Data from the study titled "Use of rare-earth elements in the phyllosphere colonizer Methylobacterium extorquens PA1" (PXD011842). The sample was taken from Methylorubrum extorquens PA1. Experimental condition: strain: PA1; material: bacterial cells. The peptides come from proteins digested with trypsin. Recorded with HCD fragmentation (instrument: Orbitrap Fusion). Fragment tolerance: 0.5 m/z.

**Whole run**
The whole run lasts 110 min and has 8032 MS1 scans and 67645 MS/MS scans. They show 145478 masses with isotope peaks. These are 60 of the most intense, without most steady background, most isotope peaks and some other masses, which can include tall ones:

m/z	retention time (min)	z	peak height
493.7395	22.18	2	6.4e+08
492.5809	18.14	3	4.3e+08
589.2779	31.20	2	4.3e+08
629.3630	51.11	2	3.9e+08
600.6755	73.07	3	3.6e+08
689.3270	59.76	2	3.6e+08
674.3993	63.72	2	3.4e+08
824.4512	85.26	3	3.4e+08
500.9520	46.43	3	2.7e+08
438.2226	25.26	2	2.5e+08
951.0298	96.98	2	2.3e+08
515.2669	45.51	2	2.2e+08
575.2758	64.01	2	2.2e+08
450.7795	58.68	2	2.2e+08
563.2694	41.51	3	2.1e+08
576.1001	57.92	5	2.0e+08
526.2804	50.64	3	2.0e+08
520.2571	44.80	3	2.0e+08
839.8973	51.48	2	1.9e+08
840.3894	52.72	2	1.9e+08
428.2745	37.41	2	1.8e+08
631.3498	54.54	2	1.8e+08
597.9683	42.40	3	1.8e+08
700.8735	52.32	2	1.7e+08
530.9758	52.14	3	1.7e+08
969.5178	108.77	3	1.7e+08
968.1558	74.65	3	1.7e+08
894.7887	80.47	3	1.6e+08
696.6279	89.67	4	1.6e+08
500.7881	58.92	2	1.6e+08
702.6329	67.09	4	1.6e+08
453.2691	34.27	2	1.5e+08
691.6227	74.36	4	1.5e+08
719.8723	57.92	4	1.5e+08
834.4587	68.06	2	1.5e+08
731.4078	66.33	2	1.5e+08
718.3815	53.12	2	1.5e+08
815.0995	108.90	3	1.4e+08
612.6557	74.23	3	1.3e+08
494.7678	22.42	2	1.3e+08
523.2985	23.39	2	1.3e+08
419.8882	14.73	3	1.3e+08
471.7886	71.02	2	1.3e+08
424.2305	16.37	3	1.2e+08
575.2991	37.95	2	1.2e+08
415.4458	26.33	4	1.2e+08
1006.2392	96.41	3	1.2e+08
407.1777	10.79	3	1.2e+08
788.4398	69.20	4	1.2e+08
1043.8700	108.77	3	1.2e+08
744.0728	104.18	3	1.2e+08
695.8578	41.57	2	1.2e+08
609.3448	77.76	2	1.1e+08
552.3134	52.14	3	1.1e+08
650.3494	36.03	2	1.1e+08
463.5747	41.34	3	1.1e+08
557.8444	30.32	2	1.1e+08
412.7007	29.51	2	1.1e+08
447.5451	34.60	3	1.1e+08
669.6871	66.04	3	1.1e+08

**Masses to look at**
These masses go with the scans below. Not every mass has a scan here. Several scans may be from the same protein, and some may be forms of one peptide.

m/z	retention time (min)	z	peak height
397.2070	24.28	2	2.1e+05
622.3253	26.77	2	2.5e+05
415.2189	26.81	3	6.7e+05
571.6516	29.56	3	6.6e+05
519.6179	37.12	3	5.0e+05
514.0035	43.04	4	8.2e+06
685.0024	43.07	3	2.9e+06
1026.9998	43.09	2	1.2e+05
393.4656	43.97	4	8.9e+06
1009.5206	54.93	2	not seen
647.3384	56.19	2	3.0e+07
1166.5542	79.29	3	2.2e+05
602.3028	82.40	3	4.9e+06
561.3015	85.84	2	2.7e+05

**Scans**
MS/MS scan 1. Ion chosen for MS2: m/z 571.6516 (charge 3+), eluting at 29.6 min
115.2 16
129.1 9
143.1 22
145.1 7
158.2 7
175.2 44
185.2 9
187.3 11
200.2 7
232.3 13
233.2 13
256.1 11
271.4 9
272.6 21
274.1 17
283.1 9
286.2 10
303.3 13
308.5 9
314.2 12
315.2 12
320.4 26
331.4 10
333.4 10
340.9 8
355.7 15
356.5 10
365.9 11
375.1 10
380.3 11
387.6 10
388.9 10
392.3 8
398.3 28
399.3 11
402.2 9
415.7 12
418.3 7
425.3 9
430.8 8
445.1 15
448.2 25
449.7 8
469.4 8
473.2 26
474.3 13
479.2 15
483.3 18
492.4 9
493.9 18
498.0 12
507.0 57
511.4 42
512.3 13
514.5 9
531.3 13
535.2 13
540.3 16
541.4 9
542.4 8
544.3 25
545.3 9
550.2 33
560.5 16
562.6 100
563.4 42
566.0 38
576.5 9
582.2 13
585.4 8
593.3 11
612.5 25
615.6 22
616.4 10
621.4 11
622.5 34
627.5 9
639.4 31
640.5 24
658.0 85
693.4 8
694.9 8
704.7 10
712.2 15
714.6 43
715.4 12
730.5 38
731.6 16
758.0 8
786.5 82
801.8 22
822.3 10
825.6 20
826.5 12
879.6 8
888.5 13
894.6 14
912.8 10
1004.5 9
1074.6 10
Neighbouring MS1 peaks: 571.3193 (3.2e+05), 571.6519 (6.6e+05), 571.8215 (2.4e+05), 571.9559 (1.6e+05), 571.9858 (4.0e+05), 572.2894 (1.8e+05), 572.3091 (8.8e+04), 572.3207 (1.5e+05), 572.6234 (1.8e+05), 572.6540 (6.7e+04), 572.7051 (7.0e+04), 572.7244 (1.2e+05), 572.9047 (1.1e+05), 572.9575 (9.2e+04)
Sequence: RGLAIQADSADAAAVKR
Reliability: very strong, 99%
Not ruled out: none in contention
From: Putative short-chain dehydrogenase/reductase SDR (TK0001_2285, A0A2N9ANE0, Methylorubrum extorquens)
Marked peaks: 175.2 (y1) | 511.4 (b5) | 566.0 (parent-H2O³⁺) | 730.5 (y7) | 622.5 (b6-NH3) | 550.2 (b11²⁺) | 639.4 (b6) | 398.3 (b4) | 320.4 (b6²⁺) | 473.2 (y4) | 544.3 (y5) | 615.6 (y6) | 825.6 (b8) | 731.6 (y7 M+1) | 355.7 (b7²⁺) | 445.1 (y9²⁺) | 888.5 (y9) | 303.3 (y2) | 512.3 (b5 M+1) | 826.5 (b8 M+1) | 380.3 (b4-H2O) | 1074.6 (y11) | 616.4 (y6 M+1) | 402.2 (y3) | 492.4 (b10²⁺) | 129.1 (a1) | 545.3 (y5 M+1) | 585.4 (b12²⁺) | 392.3 (y8-H2O²⁺) | 158.2 (y1-NH3)

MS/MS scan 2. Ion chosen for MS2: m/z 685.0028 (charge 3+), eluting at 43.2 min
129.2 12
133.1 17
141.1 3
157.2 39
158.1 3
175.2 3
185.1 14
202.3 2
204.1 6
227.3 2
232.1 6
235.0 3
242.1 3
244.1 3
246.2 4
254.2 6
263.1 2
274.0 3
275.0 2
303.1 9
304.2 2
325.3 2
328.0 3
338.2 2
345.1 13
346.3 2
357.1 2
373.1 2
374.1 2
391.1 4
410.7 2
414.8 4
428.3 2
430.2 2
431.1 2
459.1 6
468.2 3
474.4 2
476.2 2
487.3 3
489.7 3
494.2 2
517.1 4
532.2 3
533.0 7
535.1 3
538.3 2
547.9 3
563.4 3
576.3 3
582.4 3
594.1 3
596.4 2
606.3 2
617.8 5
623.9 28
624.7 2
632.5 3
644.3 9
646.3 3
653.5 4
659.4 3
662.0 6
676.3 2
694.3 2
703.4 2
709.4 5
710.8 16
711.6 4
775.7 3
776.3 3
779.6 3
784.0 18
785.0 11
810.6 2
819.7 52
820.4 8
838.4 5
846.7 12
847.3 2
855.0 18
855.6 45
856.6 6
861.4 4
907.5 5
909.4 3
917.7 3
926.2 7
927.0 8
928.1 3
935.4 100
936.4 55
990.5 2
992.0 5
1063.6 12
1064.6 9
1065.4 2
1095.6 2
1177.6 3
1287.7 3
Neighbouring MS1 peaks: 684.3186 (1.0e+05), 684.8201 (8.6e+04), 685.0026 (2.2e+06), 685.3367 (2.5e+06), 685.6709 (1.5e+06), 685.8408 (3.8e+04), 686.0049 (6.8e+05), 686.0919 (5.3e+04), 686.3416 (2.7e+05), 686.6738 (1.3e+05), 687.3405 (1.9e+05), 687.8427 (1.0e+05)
Sequence: ALC(+57.02)AAFDQLKPENGPHER
Reliability: very strong, 99%
Not ruled out: none in contention
From: dTDP-glucose 4,6-dehydratase (rffG, A0A2N9ARY7, Methylorubrum extorquens)
Marked peaks: 935.4 (y8) | 936.4 (y8 M+1) | 819.7 (y14²⁺) | 157.2 (a2 or y1-H2O) | 623.9 (y16³⁺) | 784.0 (y13²⁺) | 855.0 (y15²⁺) | 710.8 (y12²⁺) | 185.1 (b2) | 345.1 (b3) | 1063.6 (y9) | 1064.6 (y9 M+1) | 644.3 (y11-NH3²⁺ or y11-H2O²⁺) | 820.4 (y7-H2O) | 709.4 (y6) | 838.4 (y7) | 487.3 (b5) | 175.2 (y1) | 990.5 (b9) | 538.3 (y4)

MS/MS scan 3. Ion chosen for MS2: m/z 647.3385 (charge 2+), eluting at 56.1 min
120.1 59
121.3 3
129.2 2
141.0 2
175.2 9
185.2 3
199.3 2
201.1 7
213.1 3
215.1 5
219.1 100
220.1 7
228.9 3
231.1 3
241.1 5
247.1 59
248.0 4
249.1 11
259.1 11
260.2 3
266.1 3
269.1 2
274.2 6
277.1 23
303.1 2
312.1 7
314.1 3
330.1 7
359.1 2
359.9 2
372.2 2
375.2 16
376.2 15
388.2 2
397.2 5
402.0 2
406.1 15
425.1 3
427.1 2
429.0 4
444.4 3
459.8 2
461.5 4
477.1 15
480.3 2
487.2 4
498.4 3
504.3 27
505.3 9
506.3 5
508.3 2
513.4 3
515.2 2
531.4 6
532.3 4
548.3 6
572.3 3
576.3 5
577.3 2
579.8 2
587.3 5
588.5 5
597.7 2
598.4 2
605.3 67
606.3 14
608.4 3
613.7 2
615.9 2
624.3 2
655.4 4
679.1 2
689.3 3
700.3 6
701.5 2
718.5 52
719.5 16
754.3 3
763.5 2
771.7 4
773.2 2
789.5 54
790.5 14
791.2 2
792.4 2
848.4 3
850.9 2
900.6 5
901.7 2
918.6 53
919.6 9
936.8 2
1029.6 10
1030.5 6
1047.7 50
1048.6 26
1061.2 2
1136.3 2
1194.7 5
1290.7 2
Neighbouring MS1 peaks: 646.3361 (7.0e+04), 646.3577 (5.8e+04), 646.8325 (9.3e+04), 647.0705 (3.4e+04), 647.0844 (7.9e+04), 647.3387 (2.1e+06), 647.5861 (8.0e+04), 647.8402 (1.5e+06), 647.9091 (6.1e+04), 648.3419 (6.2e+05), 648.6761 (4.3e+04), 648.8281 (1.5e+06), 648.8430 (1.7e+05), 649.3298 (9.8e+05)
Sequence: VFEEALTETVR
Reliability: very strong, 99%
Not ruled out: none in contention
From: dTDP-glucose 4,6-dehydratase (rffG, A0A2N9ARY7, Methylorubrum extorquens)
Marked peaks: 219.1 (a2) | 605.3 (y5) | 247.1 (b2) | 120.1 (F immonium) | 789.5 (y7) | 918.6 (y8) | 718.5 (y6) | 1047.7 (y9) | 504.3 (y4) | 1048.6 (y9 M+1) | 719.5 (y6 M+1) | 375.2 (y3) | 376.2 (b3) | 477.1 (a4) | 790.5 (b7) | 606.3 (y5 M+1) | 1029.6 (y9-H2O) | 505.3 (b4) | 175.2 (y1) | 919.6 (y8 M+1) | 274.2 (y2) | 548.3 (a5) | 576.3 (b5) | 587.3 (y5-H2O) | 900.6 (y8-H2O) | 1194.7 (y10) | 577.3 (b5 M+1) | 901.7 (y8-H2O M+1)

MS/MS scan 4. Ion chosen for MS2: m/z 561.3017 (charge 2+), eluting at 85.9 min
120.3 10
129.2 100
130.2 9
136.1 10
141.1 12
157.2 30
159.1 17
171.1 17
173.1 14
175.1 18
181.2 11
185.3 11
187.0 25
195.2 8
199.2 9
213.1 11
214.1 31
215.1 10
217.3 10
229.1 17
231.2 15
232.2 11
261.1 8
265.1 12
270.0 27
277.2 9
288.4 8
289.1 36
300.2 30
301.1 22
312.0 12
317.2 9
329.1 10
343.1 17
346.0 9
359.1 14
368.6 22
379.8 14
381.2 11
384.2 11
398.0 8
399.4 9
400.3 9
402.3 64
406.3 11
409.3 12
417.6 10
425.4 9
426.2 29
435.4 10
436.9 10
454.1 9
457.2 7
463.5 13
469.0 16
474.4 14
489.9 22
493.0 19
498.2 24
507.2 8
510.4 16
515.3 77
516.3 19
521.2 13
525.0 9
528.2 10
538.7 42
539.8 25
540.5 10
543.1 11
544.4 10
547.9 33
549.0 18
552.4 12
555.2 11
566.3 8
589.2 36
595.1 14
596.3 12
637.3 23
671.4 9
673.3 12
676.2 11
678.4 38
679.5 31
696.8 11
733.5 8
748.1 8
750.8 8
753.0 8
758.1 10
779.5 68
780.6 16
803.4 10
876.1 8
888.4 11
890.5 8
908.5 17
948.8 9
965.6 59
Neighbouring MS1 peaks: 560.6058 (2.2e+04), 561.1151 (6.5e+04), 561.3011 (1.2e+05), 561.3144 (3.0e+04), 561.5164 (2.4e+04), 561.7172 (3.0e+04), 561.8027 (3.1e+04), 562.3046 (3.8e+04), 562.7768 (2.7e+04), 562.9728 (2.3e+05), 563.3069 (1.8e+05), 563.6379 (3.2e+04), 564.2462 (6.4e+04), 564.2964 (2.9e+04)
Sequence: (+43.01)-LGETYLLGGR
Reliability: strong, 90%
Not ruled out: none in contention
From: dTDP-glucose 4,6-dehydratase (rffG, A0A2N9ARY7, Methylorubrum extorquens)
Marked peaks: 129.2 (a1) | 515.3 (y5) | 779.5 (y7) | 402.3 (y4) | 965.6 (y9) | 678.4 (y6) | 589.2 (b5-H2O) | 289.1 (y3) | 214.1 (b2) | 157.2 (b1) | 426.2 (b4-H2O) | 516.3 (y5 M+1) | 175.1 (y1) | 908.5 (y8) | 343.1 (b3) | 780.6 (y7 M+1) | 552.4 (parent-H2O²⁺) | 232.2 (y2) | 384.2 (y4-H2O) | 136.1 (Y immonium) | 890.5 (b8)

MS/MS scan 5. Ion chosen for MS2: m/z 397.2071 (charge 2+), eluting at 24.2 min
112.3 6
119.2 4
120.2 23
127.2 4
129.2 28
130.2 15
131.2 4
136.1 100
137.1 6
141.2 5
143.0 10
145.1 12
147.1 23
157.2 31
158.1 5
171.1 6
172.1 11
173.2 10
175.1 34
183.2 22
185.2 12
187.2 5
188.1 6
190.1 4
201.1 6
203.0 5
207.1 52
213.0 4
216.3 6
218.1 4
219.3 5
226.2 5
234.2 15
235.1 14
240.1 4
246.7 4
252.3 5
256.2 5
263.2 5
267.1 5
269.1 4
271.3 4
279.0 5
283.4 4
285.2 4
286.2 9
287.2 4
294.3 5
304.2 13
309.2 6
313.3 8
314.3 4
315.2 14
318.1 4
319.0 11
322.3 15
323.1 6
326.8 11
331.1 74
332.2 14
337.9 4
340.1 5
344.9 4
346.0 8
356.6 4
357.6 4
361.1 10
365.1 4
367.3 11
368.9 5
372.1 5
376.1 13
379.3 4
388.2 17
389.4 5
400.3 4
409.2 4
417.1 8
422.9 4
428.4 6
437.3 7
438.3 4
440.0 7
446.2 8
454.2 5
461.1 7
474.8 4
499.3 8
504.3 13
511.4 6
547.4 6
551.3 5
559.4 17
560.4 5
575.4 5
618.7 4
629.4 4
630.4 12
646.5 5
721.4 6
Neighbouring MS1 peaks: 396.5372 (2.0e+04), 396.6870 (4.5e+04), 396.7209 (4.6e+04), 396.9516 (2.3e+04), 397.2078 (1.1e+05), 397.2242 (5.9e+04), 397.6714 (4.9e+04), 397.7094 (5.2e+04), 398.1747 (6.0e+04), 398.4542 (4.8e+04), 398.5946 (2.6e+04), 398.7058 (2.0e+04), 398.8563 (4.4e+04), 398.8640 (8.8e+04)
Sequence: YAIDPSK
Reliability: very strong, 99%
Not ruled out: none in contention
From: dTDP-glucose 4,6-dehydratase (rffG, A0A2N9ARY7, Methylorubrum extorquens)
Marked peaks: 331.1 (y3) | 207.1 (a2) | 147.1 (y1) | 388.2 (parent-H2O²⁺) | 559.4 (y5) | 234.2 (y2) | 235.1 (b2) | 630.4 (y6) | 446.2 (y4) | 629.4 (b6-H2O)

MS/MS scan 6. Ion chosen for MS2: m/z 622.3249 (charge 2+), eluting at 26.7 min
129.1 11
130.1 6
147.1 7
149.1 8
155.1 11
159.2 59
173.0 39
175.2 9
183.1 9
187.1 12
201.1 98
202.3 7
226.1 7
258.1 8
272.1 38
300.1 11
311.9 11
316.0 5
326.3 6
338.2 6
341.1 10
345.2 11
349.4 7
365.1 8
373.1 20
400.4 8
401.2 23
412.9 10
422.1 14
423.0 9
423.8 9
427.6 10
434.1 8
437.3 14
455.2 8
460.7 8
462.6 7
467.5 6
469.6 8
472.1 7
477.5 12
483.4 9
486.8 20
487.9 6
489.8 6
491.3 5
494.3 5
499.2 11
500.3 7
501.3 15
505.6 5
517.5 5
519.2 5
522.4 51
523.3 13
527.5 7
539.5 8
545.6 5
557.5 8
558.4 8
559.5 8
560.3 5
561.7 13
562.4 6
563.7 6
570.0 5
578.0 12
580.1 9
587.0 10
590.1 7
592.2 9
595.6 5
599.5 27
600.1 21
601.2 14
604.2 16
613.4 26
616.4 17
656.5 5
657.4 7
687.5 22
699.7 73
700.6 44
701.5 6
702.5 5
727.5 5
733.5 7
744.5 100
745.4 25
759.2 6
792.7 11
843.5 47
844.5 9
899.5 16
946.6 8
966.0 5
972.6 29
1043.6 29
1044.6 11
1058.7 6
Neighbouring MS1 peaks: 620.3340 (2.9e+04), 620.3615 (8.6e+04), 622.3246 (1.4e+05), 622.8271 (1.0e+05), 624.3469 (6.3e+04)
Sequence: AEAEVGWRPTK
Reliability: very strong, 99%
Not ruled out: none in contention
From: dTDP-glucose 4,6-dehydratase (rffG, A0A2N9ARY7, Methylorubrum extorquens)
Marked peaks: 744.5 (y6) | 201.1 (b2) | 159.2 (W immonium) | 522.4 (y9²⁺) | 843.5 (y7) | 173.0 (a2) | 272.1 (b3) | 972.6 (y8) | 1043.6 (y9) | 613.4 (parent-H2O²⁺) | 745.4 (y6 M+1) | 401.2 (b4) | 687.5 (y5) | 373.1 (a4 or y6²⁺) | 899.5 (b8) | 501.3 (y4) | 345.2 (y3) | 129.1 (y1-H2O) | 1044.6 (y9 M+1) | 587.0 (y10²⁺) | 183.1 (b2-H2O) | 844.5 (y7 M+1) | 500.3 (b5) | 147.1 (y1) | 727.5 (y6-NH3)

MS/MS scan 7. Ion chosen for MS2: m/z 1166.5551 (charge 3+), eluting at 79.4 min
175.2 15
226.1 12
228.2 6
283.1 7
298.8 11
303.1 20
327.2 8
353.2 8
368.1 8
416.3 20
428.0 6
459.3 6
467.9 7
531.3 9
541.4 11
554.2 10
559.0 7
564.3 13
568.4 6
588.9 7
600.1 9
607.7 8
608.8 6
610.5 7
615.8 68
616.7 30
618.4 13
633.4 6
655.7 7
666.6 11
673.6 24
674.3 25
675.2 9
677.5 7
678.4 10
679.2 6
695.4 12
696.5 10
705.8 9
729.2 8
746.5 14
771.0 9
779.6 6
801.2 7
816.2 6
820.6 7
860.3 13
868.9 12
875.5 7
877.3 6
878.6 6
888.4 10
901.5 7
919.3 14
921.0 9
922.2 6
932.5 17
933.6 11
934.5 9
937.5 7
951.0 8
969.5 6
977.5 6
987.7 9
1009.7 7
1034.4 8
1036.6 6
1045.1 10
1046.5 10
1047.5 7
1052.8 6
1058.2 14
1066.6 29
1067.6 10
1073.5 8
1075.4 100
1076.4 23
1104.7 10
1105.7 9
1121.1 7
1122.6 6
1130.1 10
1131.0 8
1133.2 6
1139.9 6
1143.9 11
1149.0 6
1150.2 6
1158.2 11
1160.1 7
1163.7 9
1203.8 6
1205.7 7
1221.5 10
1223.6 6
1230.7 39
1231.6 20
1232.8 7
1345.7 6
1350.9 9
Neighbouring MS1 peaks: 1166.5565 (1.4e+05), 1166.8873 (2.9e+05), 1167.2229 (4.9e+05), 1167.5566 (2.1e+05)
Sequence: ELGPQGITVNLVQPGSTDTDMNPSNGEQSDLQR
Reliability: very strong, 99%
Not ruled out: none in contention
From: Putative short-chain dehydrogenase/reductase SDR (TK0001_2285, A0A2N9ANE0, Methylorubrum extorquens)
Marked peaks: 1075.4 (y20²⁺) | 615.8 (y11²⁺) | 1230.7 (y11) | 303.1 (y2) | 1231.6 (y11 M+1) | 416.3 (y3) | 932.5 (y8) | 175.2 (y1) | 746.5 (y6) | 618.4 (y5) | 564.3 (b6-H2O) | 695.4 (b7) | 933.6 (y8 M+1) | 1046.5 (y9) | 678.4 (b7-NH3) | 1104.7 (b11-H2O) | 1130.1 (y21-H2O²⁺) | 1105.7 (b11-H2O M+1) | 531.3 (y4) | 875.5 (y7) | 1047.5 (y9 M+1) | 677.5 (b7-H2O) | 1009.7 (b10) | 1122.6 (b11) | 1203.8 (b12-H2O)

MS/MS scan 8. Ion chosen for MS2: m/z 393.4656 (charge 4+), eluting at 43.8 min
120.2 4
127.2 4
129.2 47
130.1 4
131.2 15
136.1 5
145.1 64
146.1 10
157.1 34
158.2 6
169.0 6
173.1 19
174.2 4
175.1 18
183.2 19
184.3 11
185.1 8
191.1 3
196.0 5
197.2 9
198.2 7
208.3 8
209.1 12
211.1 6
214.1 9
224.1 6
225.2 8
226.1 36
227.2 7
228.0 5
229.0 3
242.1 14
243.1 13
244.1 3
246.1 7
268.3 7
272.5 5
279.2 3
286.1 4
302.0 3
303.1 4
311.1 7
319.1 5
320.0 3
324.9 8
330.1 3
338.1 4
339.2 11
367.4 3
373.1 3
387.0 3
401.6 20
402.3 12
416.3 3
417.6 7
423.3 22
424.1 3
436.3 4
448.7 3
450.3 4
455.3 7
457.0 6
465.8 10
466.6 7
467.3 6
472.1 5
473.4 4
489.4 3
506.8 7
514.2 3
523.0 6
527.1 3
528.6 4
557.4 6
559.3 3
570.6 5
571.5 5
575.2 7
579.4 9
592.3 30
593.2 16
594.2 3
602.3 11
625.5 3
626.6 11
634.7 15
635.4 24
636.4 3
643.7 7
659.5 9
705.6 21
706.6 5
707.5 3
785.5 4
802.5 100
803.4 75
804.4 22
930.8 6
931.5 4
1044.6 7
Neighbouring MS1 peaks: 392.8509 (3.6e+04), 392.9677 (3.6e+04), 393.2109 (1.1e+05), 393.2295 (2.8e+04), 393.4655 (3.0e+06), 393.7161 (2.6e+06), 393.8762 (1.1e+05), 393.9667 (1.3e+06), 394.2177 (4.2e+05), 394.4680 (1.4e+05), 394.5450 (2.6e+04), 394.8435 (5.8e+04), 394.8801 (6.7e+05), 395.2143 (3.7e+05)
Sequence: none found

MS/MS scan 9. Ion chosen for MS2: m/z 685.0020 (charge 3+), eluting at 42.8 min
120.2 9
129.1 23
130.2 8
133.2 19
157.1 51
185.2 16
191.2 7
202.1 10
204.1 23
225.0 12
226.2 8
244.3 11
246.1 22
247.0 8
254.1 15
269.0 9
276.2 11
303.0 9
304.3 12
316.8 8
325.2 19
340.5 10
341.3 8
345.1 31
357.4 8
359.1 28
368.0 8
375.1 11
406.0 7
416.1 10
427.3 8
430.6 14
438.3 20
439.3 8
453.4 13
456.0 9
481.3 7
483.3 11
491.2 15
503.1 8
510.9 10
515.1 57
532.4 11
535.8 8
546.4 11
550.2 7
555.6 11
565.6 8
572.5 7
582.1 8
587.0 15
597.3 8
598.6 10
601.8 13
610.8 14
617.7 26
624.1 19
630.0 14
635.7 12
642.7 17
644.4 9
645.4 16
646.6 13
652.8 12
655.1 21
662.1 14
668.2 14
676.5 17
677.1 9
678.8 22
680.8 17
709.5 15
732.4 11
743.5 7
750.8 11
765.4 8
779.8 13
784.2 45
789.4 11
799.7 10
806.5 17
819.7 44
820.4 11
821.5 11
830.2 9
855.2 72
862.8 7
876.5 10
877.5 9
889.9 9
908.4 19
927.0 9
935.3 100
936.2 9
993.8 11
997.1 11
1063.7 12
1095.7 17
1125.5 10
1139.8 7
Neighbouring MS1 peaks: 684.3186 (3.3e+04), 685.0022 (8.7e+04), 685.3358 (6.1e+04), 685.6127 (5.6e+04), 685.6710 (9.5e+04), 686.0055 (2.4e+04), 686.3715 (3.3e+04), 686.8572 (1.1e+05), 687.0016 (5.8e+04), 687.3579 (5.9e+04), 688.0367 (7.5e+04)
Same precursor as scan 2 and at about the same time. The peaks in common include scan 2's b2, b3, y6, y8, y9, y13²⁺, y14²⁺ and y15²⁺.
Sequence: ALC(+57.02)AAFDQLKPENGPHER
Reliability: very strong, 99%
Not ruled out: none in contention
From: dTDP-glucose 4,6-dehydratase (rffG, A0A2N9ARY7, Methylorubrum extorquens)
Marked peaks: 935.3 (y8) | 855.2 (y15²⁺) | 157.1 (a2 or y1-H2O) | 784.2 (y13²⁺) | 819.7 (y14²⁺) | 345.1 (b3) | 185.2 (b2) | 709.5 (y6) | 652.8 (y11²⁺) | 1063.7 (y9) | 304.3 (y2) | 820.4 (y7-H2O) | 532.4 (y9²⁺) | 416.1 (b4) | 936.2 (y8 M+1) | 120.2 (F immonium)

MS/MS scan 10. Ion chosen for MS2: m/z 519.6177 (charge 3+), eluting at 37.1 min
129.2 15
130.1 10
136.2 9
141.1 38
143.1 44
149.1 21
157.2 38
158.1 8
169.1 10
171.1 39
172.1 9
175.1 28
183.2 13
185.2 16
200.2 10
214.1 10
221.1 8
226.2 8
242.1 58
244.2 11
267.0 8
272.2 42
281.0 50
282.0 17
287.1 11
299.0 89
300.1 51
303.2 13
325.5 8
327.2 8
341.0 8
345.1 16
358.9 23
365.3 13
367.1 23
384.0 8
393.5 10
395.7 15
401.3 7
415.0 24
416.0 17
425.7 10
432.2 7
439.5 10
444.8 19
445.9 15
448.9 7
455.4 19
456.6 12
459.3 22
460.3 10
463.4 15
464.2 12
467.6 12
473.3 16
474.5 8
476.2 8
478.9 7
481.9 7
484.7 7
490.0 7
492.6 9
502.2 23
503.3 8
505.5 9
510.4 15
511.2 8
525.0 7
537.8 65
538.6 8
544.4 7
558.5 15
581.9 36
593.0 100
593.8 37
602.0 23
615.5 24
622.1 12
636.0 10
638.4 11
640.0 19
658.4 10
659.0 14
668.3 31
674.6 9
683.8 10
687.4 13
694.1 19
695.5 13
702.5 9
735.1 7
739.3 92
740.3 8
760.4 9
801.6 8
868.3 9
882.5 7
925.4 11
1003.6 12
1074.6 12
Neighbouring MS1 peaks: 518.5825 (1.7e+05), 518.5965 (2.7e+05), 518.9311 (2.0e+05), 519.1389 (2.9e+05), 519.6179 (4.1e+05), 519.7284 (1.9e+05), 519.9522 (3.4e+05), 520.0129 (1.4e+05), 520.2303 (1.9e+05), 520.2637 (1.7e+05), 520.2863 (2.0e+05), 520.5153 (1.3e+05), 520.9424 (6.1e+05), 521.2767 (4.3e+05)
Relative to scan 1, the neutral mass is about 156.10 Da lighter. The peaks in common include that scan's y1, y2, y4, y5, y6, y9²⁺ and y11. Moved by the same mass: that scan's b4 to 242.1 (b3 here).
Sequence: GLAIQADSADAAAVKR
Reliability: very strong, 99%
Not ruled out: none in contention
From: Putative short-chain dehydrogenase/reductase SDR (TK0001_2285, A0A2N9ANE0, Methylorubrum extorquens)
Marked peaks: 537.8 (y11²⁺) | 242.1 (b3) | 143.1 (a2) | 171.1 (b2) | 157.2 (y1-H2O) | 175.1 (y1) | 615.5 (y6) | 602.0 (y12²⁺) | 502.2 (y10²⁺) | 455.4 (y4-H2O or a5) | 444.8 (y9²⁺) | 694.1 (y14²⁺) | 473.3 (y4) | 303.2 (y2) | 1003.6 (y10) | 1074.6 (y11) | 658.4 (y13²⁺) | 214.1 (a3) | 327.2 (a4) | 801.6 (y8) | 544.4 (y5) | 401.3 (y8²⁺)

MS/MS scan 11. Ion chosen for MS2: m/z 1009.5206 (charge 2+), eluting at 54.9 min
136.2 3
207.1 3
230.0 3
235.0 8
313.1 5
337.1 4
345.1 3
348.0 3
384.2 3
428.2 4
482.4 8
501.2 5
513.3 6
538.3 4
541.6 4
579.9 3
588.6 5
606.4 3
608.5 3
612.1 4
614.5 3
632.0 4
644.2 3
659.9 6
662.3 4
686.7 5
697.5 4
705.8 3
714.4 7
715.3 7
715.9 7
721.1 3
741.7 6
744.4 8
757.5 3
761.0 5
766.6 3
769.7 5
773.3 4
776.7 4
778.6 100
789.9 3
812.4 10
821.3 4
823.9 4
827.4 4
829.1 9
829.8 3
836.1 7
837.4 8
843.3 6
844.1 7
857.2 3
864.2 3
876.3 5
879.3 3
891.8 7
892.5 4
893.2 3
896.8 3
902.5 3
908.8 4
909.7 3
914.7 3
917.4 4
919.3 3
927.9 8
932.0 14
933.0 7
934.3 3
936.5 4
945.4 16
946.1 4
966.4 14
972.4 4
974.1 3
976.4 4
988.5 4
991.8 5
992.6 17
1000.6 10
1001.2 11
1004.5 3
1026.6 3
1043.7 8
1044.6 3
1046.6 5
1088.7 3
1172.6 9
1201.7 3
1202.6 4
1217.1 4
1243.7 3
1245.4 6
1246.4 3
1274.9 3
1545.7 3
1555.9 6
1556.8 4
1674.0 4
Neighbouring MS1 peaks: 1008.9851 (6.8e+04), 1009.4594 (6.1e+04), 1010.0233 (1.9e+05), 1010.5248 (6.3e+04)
Compared with scan 6, this peptide measures about 774.39 Da heavier. Shared peaks include that scan's y6. Moved by the same mass: that scan's b3 to 1046.6 (b10 here), b8 to 1674.0 (b15 here).
Sequence: YAIDPSKAEAEVGWRPTK
Reliability: very strong, 99%
Not ruled out: none in contention
From: dTDP-glucose 4,6-dehydratase (rffG, A0A2N9ARY7, Methylorubrum extorquens)
Marked peaks: 778.6 (y14²⁺) | 1000.6 (parent-H2O²⁺) | 1172.6 (y10) | 744.4 (y6) | 235.0 (b2) | 1555.9 (y14) | 1046.6 (b10) | 1556.8 (y14 M+1) | 1674.0 (b15) | 207.1 (a2) | 1243.7 (y11) | 757.5 (b7-H2O) | 1026.6 (y9-NH3)

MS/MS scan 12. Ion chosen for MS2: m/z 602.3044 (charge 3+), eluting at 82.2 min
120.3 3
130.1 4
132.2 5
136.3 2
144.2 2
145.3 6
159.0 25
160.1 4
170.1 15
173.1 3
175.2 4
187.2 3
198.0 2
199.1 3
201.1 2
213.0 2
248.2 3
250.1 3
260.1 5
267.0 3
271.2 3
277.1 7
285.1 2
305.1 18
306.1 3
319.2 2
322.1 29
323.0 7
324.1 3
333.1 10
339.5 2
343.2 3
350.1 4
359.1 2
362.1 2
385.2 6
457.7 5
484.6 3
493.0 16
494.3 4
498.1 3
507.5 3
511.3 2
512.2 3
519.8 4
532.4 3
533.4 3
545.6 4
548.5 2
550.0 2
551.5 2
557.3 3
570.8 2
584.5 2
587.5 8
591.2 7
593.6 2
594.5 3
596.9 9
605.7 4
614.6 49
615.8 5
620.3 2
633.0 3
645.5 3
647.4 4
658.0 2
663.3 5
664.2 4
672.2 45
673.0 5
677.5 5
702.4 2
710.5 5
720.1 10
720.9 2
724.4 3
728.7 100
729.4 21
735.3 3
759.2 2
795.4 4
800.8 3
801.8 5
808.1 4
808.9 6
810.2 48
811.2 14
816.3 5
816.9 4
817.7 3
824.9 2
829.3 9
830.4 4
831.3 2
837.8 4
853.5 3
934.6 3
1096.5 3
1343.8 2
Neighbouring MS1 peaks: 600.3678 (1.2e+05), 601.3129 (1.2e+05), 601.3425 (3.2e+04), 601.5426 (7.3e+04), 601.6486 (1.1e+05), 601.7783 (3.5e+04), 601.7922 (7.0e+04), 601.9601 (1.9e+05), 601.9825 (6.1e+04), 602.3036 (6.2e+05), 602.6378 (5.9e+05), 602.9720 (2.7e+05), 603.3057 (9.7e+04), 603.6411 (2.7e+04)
Sequence: WYLDNEAWWRPIR
Reliability: very strong, 99%
Not ruled out: none in contention
From: dTDP-glucose 4,6-dehydratase (rffG, A0A2N9ARY7, Methylorubrum extorquens)
Marked peaks: 728.7 (y11²⁺) | 614.6 (y9²⁺) | 810.2 (y12²⁺) | 672.2 (y10²⁺) | 322.1 (a2) | 159.0 (W immonium) | 305.1 (y6³⁺) | 493.0 (y7²⁺) | 333.1 (b2-NH3) | 385.2 (y3) | 175.2 (y1) | 350.1 (b2) | 557.3 (y8²⁺)

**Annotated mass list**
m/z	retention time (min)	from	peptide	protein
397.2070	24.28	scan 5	YAIDPSK	rffG
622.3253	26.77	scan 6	AEAEVGWRPTK	rffG
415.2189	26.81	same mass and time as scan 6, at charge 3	AEAEVGWRPTK	rffG
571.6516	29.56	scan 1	RGLAIQADSADAAAVKR	Putative short-chain dehydrogenase/reductase SDR (A0A2N9ANE0)
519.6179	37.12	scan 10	GLAIQADSADAAAVKR	Putative short-chain dehydrogenase/reductase SDR (A0A2N9ANE0)
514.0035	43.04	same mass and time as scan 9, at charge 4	ALC(+57.02)AAFDQLKPENGPHER	rffG
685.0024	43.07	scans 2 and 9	ALC(+57.02)AAFDQLKPENGPHER	rffG
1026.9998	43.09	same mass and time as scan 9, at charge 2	ALC(+57.02)AAFDQLKPENGPHER	rffG
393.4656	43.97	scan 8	unknown	-
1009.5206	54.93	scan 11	YAIDPSKAEAEVGWRPTK	rffG
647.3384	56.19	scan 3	VFEEALTETVR	rffG
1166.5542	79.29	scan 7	ELGPQGITVNLVQPGSTDTDMNPSNGEQSDLQR	Putative short-chain dehydrogenase/reductase SDR (A0A2N9ANE0)
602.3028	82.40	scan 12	WYLDNEAWWRPIR	rffG
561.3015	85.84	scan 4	(+43.01)-LGETYLLGGR	rffG

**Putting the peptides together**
- Scans 1, 7 and 10: 3 peptides of Putative short-chain dehydrogenase/reductase SDR (TK0001_2285, A0A2N9ANE0, Methylorubrum extorquens). These scans cover residues 57-73 and 172-204 of its 246 residues.
- Scans 2, 3, 4, 5, 6, 9, 11 and 12: 7 peptides of dTDP-glucose 4,6-dehydratase (rffG, A0A2N9ARY7, Methylorubrum extorquens). These scans cover residues 243-252, 263-280 and 295-336 of its 352 residues.